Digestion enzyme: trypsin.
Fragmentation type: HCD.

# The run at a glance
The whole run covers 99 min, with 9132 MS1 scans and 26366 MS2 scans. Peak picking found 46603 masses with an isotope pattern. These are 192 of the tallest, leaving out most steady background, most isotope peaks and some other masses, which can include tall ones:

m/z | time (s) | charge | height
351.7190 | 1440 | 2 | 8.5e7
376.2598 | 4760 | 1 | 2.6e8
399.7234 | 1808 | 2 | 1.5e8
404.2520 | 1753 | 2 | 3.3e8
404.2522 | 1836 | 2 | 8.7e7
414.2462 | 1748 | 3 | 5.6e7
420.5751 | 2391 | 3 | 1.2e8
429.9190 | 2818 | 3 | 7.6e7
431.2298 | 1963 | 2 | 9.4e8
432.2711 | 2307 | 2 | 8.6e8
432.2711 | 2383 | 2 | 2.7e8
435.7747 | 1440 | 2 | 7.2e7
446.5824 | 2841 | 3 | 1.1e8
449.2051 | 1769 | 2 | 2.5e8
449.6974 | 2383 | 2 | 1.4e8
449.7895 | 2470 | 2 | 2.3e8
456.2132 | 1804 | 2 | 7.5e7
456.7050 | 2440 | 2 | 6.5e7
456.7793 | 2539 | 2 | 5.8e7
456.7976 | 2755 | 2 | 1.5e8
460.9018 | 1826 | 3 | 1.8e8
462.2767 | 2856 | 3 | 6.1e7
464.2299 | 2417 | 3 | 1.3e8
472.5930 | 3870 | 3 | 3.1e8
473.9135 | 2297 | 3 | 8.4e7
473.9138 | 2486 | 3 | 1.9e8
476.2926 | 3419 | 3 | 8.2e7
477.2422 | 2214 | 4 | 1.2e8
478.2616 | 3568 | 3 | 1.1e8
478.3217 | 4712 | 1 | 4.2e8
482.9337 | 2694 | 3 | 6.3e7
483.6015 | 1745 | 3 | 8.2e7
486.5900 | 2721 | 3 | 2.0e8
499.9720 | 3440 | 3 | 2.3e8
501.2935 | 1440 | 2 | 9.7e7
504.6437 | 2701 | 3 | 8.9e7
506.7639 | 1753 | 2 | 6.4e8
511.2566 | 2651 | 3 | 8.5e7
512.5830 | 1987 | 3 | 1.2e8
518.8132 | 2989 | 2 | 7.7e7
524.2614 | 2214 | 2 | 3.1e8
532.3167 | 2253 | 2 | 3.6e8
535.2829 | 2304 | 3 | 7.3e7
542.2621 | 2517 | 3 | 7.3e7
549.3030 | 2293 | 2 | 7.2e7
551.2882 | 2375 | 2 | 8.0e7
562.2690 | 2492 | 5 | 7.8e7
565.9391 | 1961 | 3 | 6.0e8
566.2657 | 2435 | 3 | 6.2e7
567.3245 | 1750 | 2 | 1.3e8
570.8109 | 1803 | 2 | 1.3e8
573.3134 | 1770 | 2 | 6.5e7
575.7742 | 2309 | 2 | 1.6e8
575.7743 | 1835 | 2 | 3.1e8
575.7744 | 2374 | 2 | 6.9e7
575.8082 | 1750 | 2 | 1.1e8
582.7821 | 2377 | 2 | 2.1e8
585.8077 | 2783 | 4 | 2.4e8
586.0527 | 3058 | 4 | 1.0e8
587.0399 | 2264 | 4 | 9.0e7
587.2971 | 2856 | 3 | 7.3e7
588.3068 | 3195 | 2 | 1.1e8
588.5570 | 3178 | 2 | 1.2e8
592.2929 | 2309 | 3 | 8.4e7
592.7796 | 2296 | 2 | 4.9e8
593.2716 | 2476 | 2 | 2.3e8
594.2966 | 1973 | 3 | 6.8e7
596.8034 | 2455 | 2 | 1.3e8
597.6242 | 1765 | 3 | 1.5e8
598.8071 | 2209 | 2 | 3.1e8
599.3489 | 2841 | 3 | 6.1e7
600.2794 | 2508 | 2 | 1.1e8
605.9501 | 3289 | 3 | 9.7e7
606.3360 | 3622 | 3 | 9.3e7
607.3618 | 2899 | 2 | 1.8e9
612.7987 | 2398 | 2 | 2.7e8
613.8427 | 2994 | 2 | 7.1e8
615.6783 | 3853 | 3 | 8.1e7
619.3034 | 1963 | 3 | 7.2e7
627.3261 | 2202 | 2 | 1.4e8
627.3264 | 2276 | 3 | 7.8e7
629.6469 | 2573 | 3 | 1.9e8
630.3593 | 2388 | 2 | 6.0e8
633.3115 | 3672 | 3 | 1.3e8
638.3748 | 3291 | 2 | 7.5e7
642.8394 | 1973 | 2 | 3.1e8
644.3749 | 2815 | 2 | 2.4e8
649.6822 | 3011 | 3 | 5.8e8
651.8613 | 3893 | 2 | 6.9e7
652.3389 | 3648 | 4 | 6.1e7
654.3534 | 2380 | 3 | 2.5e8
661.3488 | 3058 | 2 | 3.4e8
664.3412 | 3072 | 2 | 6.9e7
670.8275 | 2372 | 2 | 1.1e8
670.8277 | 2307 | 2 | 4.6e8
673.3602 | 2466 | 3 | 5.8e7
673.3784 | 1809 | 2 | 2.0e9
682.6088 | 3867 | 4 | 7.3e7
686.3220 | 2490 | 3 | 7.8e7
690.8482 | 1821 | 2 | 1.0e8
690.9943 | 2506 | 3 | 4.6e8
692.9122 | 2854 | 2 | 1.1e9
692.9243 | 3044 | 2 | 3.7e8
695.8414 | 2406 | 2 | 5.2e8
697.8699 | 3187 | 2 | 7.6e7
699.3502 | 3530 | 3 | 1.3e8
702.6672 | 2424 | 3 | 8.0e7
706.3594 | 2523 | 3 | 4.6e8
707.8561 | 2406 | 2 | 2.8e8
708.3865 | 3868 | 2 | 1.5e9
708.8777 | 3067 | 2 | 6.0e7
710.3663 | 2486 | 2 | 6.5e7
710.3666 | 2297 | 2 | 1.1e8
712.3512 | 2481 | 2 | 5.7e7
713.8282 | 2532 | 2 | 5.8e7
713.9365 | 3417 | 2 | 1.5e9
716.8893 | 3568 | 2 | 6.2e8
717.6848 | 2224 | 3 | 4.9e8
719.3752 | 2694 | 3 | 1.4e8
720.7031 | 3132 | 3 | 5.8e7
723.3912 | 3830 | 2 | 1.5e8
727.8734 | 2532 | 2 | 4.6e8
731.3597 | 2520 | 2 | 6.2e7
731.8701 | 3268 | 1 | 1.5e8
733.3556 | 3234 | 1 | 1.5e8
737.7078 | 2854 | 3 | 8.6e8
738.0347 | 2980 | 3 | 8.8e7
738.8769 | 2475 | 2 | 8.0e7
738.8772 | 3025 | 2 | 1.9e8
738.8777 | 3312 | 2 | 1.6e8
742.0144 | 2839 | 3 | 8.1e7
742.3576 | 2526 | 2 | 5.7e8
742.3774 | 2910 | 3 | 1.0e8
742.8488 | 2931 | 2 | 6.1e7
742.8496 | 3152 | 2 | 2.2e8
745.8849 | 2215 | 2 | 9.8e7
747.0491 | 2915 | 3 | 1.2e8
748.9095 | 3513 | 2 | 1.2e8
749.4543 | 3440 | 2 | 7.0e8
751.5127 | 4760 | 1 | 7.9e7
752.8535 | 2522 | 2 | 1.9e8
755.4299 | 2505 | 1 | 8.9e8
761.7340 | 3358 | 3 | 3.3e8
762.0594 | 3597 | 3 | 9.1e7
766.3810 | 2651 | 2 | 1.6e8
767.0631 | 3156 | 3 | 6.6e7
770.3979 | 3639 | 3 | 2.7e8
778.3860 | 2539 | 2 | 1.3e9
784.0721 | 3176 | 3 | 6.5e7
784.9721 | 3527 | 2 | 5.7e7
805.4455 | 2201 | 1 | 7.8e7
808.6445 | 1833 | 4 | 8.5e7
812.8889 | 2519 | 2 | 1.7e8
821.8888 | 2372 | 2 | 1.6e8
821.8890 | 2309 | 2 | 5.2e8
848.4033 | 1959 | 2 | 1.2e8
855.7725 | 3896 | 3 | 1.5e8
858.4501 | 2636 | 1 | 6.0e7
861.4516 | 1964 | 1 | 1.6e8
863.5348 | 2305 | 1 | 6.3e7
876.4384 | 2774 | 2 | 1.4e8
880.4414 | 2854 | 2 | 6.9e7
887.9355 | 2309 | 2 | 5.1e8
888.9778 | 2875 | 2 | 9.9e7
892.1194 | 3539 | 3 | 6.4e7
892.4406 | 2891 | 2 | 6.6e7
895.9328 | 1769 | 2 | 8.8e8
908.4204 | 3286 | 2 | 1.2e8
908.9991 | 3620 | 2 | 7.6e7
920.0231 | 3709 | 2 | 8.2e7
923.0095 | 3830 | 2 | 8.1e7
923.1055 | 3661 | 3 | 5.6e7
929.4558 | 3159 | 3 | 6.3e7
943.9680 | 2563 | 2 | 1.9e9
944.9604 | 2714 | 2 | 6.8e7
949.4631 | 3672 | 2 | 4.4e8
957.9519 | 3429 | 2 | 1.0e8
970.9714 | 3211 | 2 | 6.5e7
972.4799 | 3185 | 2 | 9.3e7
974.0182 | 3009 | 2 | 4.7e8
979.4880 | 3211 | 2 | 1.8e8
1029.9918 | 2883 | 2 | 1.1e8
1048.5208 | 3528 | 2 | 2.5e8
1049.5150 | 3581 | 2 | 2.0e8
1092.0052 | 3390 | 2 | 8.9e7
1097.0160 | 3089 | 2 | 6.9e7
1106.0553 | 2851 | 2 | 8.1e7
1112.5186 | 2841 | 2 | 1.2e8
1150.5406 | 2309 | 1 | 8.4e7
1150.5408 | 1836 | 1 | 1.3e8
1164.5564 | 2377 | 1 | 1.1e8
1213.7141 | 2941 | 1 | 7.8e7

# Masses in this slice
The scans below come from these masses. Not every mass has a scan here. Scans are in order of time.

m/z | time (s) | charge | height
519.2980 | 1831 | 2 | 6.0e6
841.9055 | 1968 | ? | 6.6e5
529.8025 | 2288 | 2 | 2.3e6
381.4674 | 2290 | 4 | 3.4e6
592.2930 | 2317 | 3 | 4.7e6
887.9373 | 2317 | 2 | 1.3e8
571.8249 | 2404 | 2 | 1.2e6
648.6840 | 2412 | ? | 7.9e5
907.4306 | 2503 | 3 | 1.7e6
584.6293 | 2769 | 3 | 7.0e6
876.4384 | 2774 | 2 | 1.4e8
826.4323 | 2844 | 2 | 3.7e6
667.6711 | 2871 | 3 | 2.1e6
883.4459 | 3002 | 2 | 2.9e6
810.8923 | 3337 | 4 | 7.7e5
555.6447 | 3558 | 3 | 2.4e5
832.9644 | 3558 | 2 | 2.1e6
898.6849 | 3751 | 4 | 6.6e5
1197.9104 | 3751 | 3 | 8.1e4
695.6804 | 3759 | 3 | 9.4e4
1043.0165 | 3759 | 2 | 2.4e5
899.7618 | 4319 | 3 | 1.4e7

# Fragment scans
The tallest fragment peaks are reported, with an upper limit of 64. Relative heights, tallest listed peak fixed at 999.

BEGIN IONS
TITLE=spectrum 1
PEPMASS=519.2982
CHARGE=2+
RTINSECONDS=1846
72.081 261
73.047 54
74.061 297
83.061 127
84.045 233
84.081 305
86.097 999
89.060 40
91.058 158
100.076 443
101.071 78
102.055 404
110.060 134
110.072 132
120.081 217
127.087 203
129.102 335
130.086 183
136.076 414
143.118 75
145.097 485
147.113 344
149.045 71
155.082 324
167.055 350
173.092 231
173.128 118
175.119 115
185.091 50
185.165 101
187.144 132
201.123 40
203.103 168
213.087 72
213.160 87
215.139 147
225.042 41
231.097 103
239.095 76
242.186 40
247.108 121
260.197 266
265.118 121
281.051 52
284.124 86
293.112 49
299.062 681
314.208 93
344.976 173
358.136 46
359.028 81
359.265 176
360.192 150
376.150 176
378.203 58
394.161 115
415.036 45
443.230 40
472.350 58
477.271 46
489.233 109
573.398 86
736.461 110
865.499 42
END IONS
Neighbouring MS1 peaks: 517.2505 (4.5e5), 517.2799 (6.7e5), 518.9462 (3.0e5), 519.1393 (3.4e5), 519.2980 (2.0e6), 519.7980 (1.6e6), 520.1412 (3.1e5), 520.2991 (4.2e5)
What it could be:
1. ATEYTIVLK - 99%
Fragment annotation:
  86.097 imm. L/I
  145.097 a2
  136.076 imm. Y
  102.055 imm. E
  147.113 y1
  129.102 y1-18
  155.082 b2-18
  84.081 imm. K-17
  74.061 imm. T
  260.197 y2
  72.081 imm. V
  84.045 imm. E-18
  173.092 b2
  130.086 y1-17
  359.265 y3
  376.150 internal-TEY-18
  360.192 internal-YTI-18
  394.161 internal-TEY
  736.461 y6
  314.208 internal-TIV
  284.124 b3-18
  573.398 y5
  472.350 y4
  378.203 internal-YTI
  477.271 internal-YTIV
  865.499 y7
  242.186 y2-18

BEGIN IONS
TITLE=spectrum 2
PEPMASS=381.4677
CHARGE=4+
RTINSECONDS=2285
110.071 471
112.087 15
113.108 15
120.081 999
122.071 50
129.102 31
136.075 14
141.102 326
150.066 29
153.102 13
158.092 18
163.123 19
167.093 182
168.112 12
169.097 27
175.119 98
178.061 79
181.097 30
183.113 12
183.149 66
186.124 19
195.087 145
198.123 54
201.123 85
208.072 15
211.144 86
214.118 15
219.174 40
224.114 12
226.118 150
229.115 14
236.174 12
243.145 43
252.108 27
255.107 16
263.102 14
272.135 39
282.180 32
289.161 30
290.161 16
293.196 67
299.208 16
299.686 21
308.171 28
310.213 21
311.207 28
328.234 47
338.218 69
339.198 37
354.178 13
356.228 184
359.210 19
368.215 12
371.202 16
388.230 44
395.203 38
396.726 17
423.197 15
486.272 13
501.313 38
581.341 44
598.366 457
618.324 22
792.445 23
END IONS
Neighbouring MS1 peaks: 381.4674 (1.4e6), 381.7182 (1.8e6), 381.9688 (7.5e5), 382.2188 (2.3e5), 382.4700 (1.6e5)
What it could be:
1. (cam)-KGLFDLGHPLVNR - 45%
2. K(cam)GLFDLGHPLVNR - 30%
3. anything else - 25%
Positional isomers that this scan does not fully resolve.
Fragment annotation (first sequence):
  120.081 imm. F
  110.071 imm. H
  598.366 y5
  356.228 b3
  167.093 internal-GH-28
  226.118 b2-17
  195.087 internal-GH
  175.119 y1
  211.144 internal-PL
  338.218 b3-18
  183.149 internal-PL-28
  328.234 a3
  581.341 y5-17
  388.230 y3
  243.145 b2
  272.135 y2-17
  501.313 y4
  339.198 b3-17
  289.161 y2
  308.171 internal-LGH
  792.445 y7
  618.324 b5
  310.213 internal-PLV
  299.686 y5^2
  186.124 b1
  158.092 y1-17
  396.726 y7^2
  371.202 y3-17
  423.197 internal-DLGH
  214.118 internal-VN
  112.087 imm. R-17
  263.102 internal-FD
  486.272 b4-17
  368.215 y6^2

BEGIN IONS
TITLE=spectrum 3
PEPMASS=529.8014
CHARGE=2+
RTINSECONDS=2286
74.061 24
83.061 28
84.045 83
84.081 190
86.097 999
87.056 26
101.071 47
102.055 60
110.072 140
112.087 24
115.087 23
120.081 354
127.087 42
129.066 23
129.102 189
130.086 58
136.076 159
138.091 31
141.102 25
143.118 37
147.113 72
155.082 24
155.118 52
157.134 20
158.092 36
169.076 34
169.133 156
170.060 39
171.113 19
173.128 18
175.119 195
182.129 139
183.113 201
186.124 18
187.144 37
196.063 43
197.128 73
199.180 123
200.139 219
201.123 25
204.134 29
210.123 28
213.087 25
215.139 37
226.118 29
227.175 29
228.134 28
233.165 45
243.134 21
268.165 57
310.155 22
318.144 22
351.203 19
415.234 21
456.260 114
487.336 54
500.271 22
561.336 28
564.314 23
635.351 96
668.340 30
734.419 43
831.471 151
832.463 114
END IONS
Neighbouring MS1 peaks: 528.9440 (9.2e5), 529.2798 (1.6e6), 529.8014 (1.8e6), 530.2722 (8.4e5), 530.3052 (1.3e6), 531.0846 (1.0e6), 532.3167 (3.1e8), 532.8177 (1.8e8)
What it could be:
1. QVPVAFLER - 99%
Fragment annotation:
  86.097 imm. L/I
  120.081 imm. F
  200.139 a2
  175.119 y1
  169.133 internal-VP-28
  831.471 y7
  635.351 y5
  84.045 imm. E-18
  197.128 internal-VP
  102.055 imm. E
  268.165 internal-PVA
  101.071 a1
  734.419 y6
  215.139 internal-LE-28
  143.118 internal-VA-28
  158.092 y1-17
  210.123 b2-18
  228.134 b2
  112.087 imm. R-17
  564.314 y4
  415.234 internal-PVAF
  243.134 internal-LE
  171.113 internal-VA

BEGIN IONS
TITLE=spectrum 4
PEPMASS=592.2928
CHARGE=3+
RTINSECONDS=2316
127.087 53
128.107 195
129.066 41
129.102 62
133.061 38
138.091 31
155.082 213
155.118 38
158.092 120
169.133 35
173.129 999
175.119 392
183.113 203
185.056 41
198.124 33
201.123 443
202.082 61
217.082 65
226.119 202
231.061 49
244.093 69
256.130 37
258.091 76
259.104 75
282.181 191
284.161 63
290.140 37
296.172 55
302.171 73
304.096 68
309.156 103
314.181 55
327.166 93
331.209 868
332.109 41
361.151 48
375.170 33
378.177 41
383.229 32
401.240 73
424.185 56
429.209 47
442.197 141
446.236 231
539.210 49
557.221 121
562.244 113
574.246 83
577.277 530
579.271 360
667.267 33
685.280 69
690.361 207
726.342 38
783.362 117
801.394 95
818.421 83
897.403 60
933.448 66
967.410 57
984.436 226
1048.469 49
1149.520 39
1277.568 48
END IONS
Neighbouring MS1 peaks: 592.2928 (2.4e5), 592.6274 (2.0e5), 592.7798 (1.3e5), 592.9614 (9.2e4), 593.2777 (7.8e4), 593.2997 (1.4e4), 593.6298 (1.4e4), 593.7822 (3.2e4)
What it could be:
1. VTVTPGATDDQIMDGVR - 99%
Fragment annotation:
  173.129 a2
  331.209 y3
  577.277 y5
  201.123 b2
  175.119 y1
  446.236 y4
  155.082 internal-PG
  690.361 y6
  183.113 b2-18
  226.119 internal-PGA
  282.181 b3-18
  442.197 internal-PGATD
  557.221 internal-PGATDD
  158.092 y1-17
  801.394 y7-17
  327.166 internal-TPGA
  818.421 y7
  302.171 internal-TVT
  401.240 b4
  244.093 internal-DQ
  304.096 internal-MDG
  933.448 y8
  217.082 internal-TD
  284.161 internal-TVT-18
  314.181 y3-17
  127.087 internal-PG-28
  231.061 internal-DD
  1048.469 y9
  429.209 y4-17
  129.066 internal-GA
  332.109 internal-TDD
  1149.520 y10
  256.130 internal-TPG
  383.229 b4-18
Looks chimeric with: SISNGFPC(cam)FR, 2+, precursor 592.78. Ions: y4 579.271, y5 726.342, y6 783.362, y7 897.403, y8 984.436

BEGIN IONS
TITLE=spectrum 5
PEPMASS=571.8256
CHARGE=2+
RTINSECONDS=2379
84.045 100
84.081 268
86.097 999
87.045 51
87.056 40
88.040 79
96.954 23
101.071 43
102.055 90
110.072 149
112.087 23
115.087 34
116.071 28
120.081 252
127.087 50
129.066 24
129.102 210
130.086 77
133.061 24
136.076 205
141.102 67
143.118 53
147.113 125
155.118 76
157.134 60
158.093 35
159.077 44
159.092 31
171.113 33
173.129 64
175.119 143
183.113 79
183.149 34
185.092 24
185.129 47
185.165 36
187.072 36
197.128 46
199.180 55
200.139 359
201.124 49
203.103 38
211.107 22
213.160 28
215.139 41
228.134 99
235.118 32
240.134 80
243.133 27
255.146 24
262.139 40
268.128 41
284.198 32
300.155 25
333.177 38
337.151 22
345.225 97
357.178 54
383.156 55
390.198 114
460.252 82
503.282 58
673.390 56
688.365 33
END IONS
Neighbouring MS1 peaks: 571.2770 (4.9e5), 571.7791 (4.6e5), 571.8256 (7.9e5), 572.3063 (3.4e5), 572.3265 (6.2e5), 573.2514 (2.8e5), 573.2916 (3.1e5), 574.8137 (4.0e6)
What it could be:
1. NIEIGIIGADK - 99%
Fragment annotation:
  86.097 imm. L/I
  200.139 a2
  84.081 imm. K-17
  129.102 y1-18
  147.113 y1
  390.198 y4
  84.045 imm. E-18
  228.134 b2
  102.055 imm. E
  88.040 imm. D
  130.086 y1-17
  503.282 y5
  673.390 y7
  357.178 b3
  87.056 a1
  262.139 y2
  333.177 y3
  284.198 internal-IGI
  300.155 internal-EIG
  211.107 b2-17

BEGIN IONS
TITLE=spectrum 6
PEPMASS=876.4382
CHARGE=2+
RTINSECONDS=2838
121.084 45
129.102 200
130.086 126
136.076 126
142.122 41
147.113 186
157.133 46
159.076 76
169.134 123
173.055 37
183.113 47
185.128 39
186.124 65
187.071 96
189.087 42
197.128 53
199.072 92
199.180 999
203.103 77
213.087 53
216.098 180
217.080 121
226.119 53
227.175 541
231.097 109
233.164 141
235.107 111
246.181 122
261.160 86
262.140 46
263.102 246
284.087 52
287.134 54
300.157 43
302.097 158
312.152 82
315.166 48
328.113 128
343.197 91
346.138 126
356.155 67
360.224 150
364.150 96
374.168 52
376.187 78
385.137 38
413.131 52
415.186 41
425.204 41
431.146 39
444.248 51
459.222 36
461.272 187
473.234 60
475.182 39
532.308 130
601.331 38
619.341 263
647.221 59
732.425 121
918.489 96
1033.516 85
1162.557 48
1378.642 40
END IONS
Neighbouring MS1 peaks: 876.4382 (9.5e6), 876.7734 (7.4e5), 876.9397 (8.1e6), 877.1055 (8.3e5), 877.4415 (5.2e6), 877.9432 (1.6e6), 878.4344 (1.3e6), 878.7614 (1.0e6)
What it could be:
1. ILFDTEDGEISATNVK - 99%
Fragment annotation:
  199.180 a2
  227.175 b2
  619.341 y6
  263.102 internal-FD
  129.102 y1-18
  461.272 y4
  147.113 y1
  216.098 internal-TN
  302.097 internal-EDG
  360.224 y3
  233.164 internal-LF-28
  532.308 y5
  346.138 internal-FDT-18
  130.086 y1-17
  246.181 y2
  217.080 internal-DT
  732.425 y7
  235.107 internal-FD-28
  231.097 internal-TE
  187.071 internal-GE
  918.489 y9
  364.150 internal-FDT
  199.072 internal-DT-18
  343.197 y3-17
  261.160 internal-LF
  1033.516 y10
  376.187 internal-LFD
  203.103 internal-TE-28
  159.076 internal-SA
  287.134 internal-ATN
  213.087 internal-TE-18
  284.087 internal-EDG-18
  374.168 internal-SATN
  444.248 y4-17
  1162.557 y11
  315.166 internal-TNV
  300.157 internal-GEI
  189.087 internal-DT-28
  415.186 internal-DGEI
  1378.642 y13
  601.331 y6-18
  173.055 internal-DG

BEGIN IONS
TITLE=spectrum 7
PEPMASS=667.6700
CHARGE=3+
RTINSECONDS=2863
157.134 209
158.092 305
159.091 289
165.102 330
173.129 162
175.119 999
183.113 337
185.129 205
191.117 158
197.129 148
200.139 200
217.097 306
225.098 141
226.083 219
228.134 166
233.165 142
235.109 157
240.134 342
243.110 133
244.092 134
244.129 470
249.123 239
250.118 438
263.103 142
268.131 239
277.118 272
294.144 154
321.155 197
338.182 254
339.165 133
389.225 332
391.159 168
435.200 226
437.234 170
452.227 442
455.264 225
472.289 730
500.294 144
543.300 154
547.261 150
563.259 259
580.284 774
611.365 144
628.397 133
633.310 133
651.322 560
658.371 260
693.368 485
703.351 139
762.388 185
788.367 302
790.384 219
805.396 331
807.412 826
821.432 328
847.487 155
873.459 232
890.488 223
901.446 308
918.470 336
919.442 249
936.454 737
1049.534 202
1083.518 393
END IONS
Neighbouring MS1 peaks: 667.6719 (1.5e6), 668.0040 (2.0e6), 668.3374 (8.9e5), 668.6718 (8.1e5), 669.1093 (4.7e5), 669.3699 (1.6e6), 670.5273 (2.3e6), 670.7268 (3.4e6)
What it could be: no confident match

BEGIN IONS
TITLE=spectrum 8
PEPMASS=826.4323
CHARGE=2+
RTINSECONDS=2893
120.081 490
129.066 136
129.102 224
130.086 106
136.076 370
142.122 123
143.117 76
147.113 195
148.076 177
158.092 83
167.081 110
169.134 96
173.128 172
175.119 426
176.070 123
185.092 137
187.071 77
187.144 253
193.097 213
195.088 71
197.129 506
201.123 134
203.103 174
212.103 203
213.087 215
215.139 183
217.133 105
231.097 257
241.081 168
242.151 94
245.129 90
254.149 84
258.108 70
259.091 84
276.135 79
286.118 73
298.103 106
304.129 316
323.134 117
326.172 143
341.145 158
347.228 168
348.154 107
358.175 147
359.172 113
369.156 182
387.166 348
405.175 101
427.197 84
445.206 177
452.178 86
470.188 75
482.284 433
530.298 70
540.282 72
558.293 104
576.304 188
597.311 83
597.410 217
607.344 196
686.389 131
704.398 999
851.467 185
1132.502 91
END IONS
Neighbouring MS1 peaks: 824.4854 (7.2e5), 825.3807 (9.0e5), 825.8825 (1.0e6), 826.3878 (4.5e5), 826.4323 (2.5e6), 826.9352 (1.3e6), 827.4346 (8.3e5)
What it could be:
1. ITEEGATVFPPYSLK - 90%
Fragment annotation:
  704.398 y6
  197.129 b2-18
  120.081 imm. F
  136.076 imm. Y
  187.144 a2
  129.102 y1-18
  607.344 y5
  147.113 y1
  851.467 y7
  215.139 b2
  445.206 internal-PPYS
  347.228 y3
  358.175 internal-PPY
  326.172 b3-18
  686.389 y6-18
  348.154 internal-PYS
  130.086 y1-17
  558.293 internal-PPYSL
  258.108 internal-EGA

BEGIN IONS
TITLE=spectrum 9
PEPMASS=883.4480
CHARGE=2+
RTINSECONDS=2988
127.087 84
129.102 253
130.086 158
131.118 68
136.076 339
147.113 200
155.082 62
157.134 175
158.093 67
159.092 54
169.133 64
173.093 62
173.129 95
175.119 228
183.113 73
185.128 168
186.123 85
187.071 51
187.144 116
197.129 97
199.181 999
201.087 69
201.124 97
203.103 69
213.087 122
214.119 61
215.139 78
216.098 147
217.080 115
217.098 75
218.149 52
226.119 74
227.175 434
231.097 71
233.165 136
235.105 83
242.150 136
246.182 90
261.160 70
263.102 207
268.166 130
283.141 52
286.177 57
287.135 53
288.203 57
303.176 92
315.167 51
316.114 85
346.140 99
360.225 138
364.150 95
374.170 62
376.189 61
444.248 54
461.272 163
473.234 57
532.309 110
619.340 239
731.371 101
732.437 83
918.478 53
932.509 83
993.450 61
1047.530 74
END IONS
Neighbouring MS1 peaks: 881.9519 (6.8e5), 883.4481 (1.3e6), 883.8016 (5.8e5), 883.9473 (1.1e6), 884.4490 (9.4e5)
Compared with scan 6, this peptide measures about 14.02 Da heavier. The peaks in common include scan 6's b2, y1, y2, y3, y4, y5 and y6. Shifted by that mass: that scan's y9 to 932.509, y10 to 1047.530.
What it could be:
1. ILFDTEDGE(me)ISATNVK - 65%
2. ILFDTED(me)GEISATNVK - 20%
3. anything else - 15%
Positional isomers that this scan does not fully resolve.
Fragment annotation (first sequence):
  199.181 a2
  227.175 b2
  129.102 y1-18
  619.340 y6
  147.113 y1
  461.272 y4
  130.086 y1-17
  360.225 y3
  532.309 y5
  346.140 internal-FDT-18
  364.150 internal-FDT
  246.182 y2
  316.114 internal-DGE(me)
  932.509 y9
  1047.530 y10
  374.170 internal-SATN
  376.189 internal-LFD
  444.248 y4-17
  287.135 internal-ATN
  315.167 internal-TNV

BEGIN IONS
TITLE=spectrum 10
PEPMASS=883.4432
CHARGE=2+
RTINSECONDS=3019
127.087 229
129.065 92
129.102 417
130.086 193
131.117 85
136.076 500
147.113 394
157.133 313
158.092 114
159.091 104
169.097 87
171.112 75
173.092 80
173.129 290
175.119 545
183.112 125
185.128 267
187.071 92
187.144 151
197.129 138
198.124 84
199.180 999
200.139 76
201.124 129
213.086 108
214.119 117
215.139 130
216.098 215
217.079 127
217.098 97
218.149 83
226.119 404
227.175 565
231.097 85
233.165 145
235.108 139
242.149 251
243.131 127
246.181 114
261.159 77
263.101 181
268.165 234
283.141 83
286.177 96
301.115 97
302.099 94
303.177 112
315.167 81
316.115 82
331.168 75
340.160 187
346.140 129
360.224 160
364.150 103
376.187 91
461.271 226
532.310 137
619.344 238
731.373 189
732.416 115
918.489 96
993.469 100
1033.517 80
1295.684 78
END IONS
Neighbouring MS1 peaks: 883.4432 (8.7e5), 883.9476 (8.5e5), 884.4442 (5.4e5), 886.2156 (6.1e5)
What it could be:
1. ILFDTE(me)DGEISATNVK - 50%
2. ILFD(me)TEDGEISATNVK - 35%
3. anything else - 15%
Positional isomers that this scan does not fully resolve.
Fragment annotation (first sequence):
  199.180 a2
  227.175 b2
  129.102 y1-18
  147.113 y1
  619.344 y6
  461.271 y4
  130.086 y1-17
  360.224 y3
  532.310 y5
  346.140 internal-FDT-18
  246.181 y2
  364.150 internal-FDT
  918.489 y9
  302.099 internal-DGE
  376.187 internal-LFD
  316.115 internal-E(me)DG
  315.167 internal-TNV
  1033.517 y10

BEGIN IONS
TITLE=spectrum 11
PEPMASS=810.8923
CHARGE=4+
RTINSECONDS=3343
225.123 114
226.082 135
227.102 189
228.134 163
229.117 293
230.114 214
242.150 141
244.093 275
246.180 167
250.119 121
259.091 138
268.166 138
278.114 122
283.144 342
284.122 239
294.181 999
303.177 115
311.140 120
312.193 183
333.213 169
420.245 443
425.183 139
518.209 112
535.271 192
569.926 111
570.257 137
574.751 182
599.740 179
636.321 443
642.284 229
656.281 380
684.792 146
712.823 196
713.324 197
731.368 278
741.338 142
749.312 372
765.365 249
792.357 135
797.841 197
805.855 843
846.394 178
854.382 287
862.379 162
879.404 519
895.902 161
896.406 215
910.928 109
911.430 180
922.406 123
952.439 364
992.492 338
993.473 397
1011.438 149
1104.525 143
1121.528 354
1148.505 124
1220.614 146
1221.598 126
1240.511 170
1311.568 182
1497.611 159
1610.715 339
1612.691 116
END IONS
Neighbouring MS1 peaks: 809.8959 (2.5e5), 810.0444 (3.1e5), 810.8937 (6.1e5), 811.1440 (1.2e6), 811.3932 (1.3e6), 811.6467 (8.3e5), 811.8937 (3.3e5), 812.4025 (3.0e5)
What it could be:
1. IPC(cam)SETWHHYIGEPITVVELNETDSSVK - 99%
Fragment annotation:
  294.181 internal-PIT-18
  805.855 b13^2
  879.404 y8
  420.245 y4
  636.321 y6
  656.281 b10^2
  952.439 b16-18^2
  1121.528 y10
  1610.715 b13
  992.492 y9
  229.117 internal-VE
  854.382 b14^2
  244.093 internal-NE
  765.365 y7
  284.122 internal-GEP
  713.324 b11^2 iso1
  712.823 b11^2
  535.271 y5
  227.102 internal-EP
  312.193 internal-PIT
  574.751 b9^2
  1311.568 b10
  911.430 b15^2 iso1
  333.213 y3
  246.180 y2
  228.134 internal-LN
  862.379 y8-17
  1011.438 b8
  1220.614 y11
  741.338 b12^2
  570.257 b14^3 iso1
  226.082 internal-NE-18
  1148.505 b9
  569.926 b14^3
  910.928 b15^2

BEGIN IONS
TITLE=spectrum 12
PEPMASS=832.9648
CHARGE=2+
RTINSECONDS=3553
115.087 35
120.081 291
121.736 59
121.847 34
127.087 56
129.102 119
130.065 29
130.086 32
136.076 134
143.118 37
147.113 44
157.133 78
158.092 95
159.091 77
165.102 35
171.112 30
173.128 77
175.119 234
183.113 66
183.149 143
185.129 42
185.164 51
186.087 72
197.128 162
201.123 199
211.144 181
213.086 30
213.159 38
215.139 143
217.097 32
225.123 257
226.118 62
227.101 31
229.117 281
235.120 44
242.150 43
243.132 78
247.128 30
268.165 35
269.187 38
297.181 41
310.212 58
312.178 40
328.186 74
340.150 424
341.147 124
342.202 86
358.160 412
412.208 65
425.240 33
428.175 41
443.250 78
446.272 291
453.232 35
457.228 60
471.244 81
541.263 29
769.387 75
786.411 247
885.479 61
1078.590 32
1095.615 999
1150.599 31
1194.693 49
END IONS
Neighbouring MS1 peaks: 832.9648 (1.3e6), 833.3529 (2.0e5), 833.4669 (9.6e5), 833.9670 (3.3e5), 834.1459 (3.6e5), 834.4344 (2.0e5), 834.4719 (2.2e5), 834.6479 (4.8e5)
What it could be:
1. ELDLVPIVPQDSIAR - 99%
Fragment annotation:
  1095.615 y10
  340.150 b3-18
  358.160 b3
  446.272 y4
  229.117 internal-LD
  225.123 b2-18
  786.411 y7
  175.119 y1
  201.123 internal-SI
  211.144 internal-PI
  197.128 internal-VP
  215.139 a2
  183.149 internal-PI-28
  341.147 internal-PQD
  158.092 y1-17
  342.202 internal-LDL
  471.244 b4
  157.133 internal-IA-28
  443.250 a4
  243.132 b2
  173.128 internal-SI-28
  769.387 y7-17
  328.186 internal-DLV
  183.113 internal-SI-18
  226.118 internal-PQ
  885.479 y8
  310.212 internal-LVP
  185.164 internal-LV-28
  1194.693 y11
  185.129 internal-IA
  428.175 internal-PQDS
  213.159 internal-LV
  453.232 b4-18
  425.240 internal-DLVP
  1078.590 y10-17
  541.263 internal-PQDSI

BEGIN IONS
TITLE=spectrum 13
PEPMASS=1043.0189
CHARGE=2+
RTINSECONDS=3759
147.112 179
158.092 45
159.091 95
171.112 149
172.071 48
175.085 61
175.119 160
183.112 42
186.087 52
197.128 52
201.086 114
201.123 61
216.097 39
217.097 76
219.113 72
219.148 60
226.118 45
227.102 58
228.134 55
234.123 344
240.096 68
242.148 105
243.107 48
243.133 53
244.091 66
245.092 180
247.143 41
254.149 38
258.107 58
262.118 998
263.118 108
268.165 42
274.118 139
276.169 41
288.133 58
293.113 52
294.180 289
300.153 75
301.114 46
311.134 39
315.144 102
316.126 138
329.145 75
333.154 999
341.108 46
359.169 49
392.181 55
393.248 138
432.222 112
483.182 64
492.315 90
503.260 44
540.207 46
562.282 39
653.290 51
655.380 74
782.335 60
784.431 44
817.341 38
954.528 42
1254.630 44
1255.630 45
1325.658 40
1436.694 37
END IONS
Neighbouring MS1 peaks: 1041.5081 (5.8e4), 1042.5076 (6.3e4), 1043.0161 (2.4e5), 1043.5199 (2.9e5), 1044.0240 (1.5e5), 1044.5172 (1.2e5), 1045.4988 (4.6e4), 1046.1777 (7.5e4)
What it could be:
1. NFAVAEQAGNEGLEYVVFK - 99%
Fragment annotation:
  333.154 b3
  262.118 b2
  234.123 a2
  294.180 y2
  245.092 b2-17
  147.112 y1
  171.112 internal-AV
  393.248 y3
  316.126 b3-17
  201.086 internal-AE
  432.222 b4
  242.148 internal-AVA
  315.144 b3-18
  492.315 y4
  300.153 internal-VAE
  329.145 internal-AEQ
  655.380 y5
  219.113 internal-FA
  240.096 internal-EQ-18
  244.091 internal-NE
  219.148 internal-VF-28
  258.107 internal-EQ
  392.181 internal-EYV
  243.133 internal-LE
  293.113 internal-EY
  172.071 internal-GN
  243.107 internal-AGN
  301.114 internal-GNE
  1255.630 y11 iso1
  503.260 b5
  1254.630 y11
  954.528 y8
  247.143 internal-VF
  276.169 y2-18
  1325.658 y12
  311.134 internal-AEQ-18
  216.097 internal-NE-28
  1436.694 y13-17

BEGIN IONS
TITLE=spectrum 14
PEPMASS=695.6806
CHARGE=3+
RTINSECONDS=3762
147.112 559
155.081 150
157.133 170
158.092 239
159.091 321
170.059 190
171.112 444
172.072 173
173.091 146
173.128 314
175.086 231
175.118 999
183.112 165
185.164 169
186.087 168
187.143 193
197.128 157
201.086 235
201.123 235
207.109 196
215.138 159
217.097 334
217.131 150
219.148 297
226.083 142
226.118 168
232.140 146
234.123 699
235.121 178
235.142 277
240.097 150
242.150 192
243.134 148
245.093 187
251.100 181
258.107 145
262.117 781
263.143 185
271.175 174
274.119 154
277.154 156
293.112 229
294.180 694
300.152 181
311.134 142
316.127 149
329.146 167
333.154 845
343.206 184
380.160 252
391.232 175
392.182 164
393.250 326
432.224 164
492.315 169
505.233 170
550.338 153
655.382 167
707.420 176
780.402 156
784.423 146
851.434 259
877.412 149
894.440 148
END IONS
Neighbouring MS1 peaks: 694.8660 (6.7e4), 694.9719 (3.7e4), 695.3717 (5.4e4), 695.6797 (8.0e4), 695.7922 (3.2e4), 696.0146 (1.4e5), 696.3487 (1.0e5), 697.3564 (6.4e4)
The same neutral mass as scan 13, at another charge and at about the same time. The peaks in common include scan 13's b2, b3, b4, y1, y2, y3, y4 and y5.
What it could be:
1. NFAVAEQAGNEGLEYVVFK - 99%
Fragment annotation:
  333.154 b3
  262.117 b2
  234.123 a2
  294.180 y2
  147.112 y1
  393.250 y3
  242.150 internal-AVA
  245.093 b2-17
  300.152 internal-VAE
  492.315 y4
  329.146 internal-AEQ
  655.382 y5
  432.224 b4
  392.182 internal-EYV
  197.128 y3^2
  277.154 y2-17
  316.127 b3-17
  784.423 y6
  311.134 internal-AEQ-18

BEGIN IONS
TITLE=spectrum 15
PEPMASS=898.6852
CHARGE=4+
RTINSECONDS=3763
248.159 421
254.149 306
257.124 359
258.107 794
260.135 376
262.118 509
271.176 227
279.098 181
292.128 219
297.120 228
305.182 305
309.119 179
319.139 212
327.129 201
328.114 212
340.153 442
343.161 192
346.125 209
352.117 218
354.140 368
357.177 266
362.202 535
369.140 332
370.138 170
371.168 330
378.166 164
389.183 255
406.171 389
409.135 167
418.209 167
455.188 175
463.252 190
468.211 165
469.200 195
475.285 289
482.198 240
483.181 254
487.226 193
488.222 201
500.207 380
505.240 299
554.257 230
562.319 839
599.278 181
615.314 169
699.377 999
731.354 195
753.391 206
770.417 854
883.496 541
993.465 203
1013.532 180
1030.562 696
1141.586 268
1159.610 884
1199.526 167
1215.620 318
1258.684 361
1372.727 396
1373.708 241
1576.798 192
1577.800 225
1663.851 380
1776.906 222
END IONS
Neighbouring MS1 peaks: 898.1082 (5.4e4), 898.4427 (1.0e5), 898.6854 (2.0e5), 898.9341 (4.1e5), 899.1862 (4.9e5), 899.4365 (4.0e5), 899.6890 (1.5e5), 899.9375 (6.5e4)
What it could be:
1. GGQQEVESEEQKEGNSVLSGFNVEFLAHSLNTK - 99%
Fragment annotation:
  699.377 y6
  1159.610 y10
  770.417 y7
  562.319 y5
  258.107 internal-QE
  1030.562 y9
  883.496 y8
  362.202 y3
  262.118 internal-FN
  248.159 y2
  1372.727 y12
  406.171 internal-SGFN
  500.207 b5
  1663.851 y15
  354.140 b4-17
  1258.684 y11
  257.124 internal-QQ
  371.168 b4
  475.285 y4
  1141.586 y10-18
  357.177 internal-QEV
  483.181 b5-17
  482.198 b5-18
  1577.800 y14 iso1
  1776.906 y16
  292.128 internal-SGF
  319.139 internal-GFN
  328.114 internal-ESE-18
  346.125 internal-ESE
  753.391 y7-17
  343.161 internal-NVE
  1576.798 y14
  599.278 b6
  1013.532 y9-17
  418.209 internal-GFNV

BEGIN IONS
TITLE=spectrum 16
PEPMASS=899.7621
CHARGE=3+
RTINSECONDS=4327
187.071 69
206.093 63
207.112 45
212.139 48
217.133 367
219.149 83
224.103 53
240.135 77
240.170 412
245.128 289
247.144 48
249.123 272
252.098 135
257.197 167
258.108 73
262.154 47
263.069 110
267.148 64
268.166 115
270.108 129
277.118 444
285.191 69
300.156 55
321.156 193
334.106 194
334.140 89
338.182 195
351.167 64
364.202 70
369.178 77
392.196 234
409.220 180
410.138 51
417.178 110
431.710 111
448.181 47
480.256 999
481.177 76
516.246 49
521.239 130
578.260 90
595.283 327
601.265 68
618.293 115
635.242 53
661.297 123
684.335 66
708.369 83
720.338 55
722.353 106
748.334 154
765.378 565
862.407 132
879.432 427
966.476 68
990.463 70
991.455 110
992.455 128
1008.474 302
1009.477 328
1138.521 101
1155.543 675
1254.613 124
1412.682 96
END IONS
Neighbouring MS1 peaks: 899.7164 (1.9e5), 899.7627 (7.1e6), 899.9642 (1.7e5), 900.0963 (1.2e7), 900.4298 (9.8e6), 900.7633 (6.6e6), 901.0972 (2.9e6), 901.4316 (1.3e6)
What it could be:
1. (carb)-KIADM(ox)FPFFEGTVFENGIDAAYR - 60%
2. K(carb)IADM(ox)FPFFEGTVFENGIDAAYR - 30%
Positional isomers that this scan does not fully resolve.
Fragment annotation (first sequence):
  480.256 y4
  1155.543 y10
  277.118 internal-FE
  879.432 y8
  217.133 internal-FP-28
  1009.477 b8
  595.283 y5
  1008.474 y9
  245.128 internal-FP
  249.123 internal-FE-28
  392.196 y3-17
  338.182 y2
  334.106 internal-ADM(ox)
  321.156 y2-17
  409.220 y3
  257.197 a2
  748.334 b6-17
  862.407 b7
  521.239 internal-PFFE
  992.455 b8-17
  1254.613 y11
  618.293 b5
  268.166 b2-17
  431.710 b7^2
  263.069 internal-DM(ox)
  1412.682 y13
  578.260 y5-17
  334.140 internal-FEG
  219.149 internal-VF-28
  708.369 y6
  481.177 internal-ADM(ox)F
  258.108 internal-DAA
  990.463 y9-18
  285.191 b2
  187.071 internal-AD
  601.265 b5-17
  300.156 internal-IAD
  410.138 internal-DM(ox)F
  247.144 internal-VF
  448.181 internal-FENG

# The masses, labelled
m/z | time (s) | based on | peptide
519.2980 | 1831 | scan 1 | ATEYTIVLK
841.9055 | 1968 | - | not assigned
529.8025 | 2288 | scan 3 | QVPVAFLER
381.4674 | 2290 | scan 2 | (cam)-KGLFDLGHPLVNR (only a guess)
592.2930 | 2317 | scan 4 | VTVTPGATDDQIMDGVR
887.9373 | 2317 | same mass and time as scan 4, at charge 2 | VTVTPGATDDQIMDGVR
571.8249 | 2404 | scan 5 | NIEIGIIGADK
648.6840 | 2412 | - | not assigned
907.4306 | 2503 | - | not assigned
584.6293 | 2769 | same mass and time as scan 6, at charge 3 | ILFDTEDGEISATNVK
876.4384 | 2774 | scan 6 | ILFDTEDGEISATNVK
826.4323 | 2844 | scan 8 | ITEEGATVFPPYSLK
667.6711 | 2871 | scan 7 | not assigned
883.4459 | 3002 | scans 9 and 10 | ILFDTEDGE(me)ISATNVK (site uncertain)
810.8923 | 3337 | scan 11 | IPC(cam)SETWHHYIGEPITVVELNETDSSVK
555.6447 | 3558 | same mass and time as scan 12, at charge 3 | ELDLVPIVPQDSIAR
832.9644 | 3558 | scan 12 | ELDLVPIVPQDSIAR
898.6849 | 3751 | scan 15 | GGQQEVESEEQKEGNSVLSGFNVEFLAHSLNTK
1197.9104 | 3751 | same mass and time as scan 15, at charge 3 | GGQQEVESEEQKEGNSVLSGFNVEFLAHSLNTK
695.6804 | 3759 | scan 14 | NFAVAEQAGNEGLEYVVFK
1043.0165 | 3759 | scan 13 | NFAVAEQAGNEGLEYVVFK
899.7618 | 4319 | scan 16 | (carb)-KIADM(ox)FPFFEGTVFENGIDAAYR (site uncertain)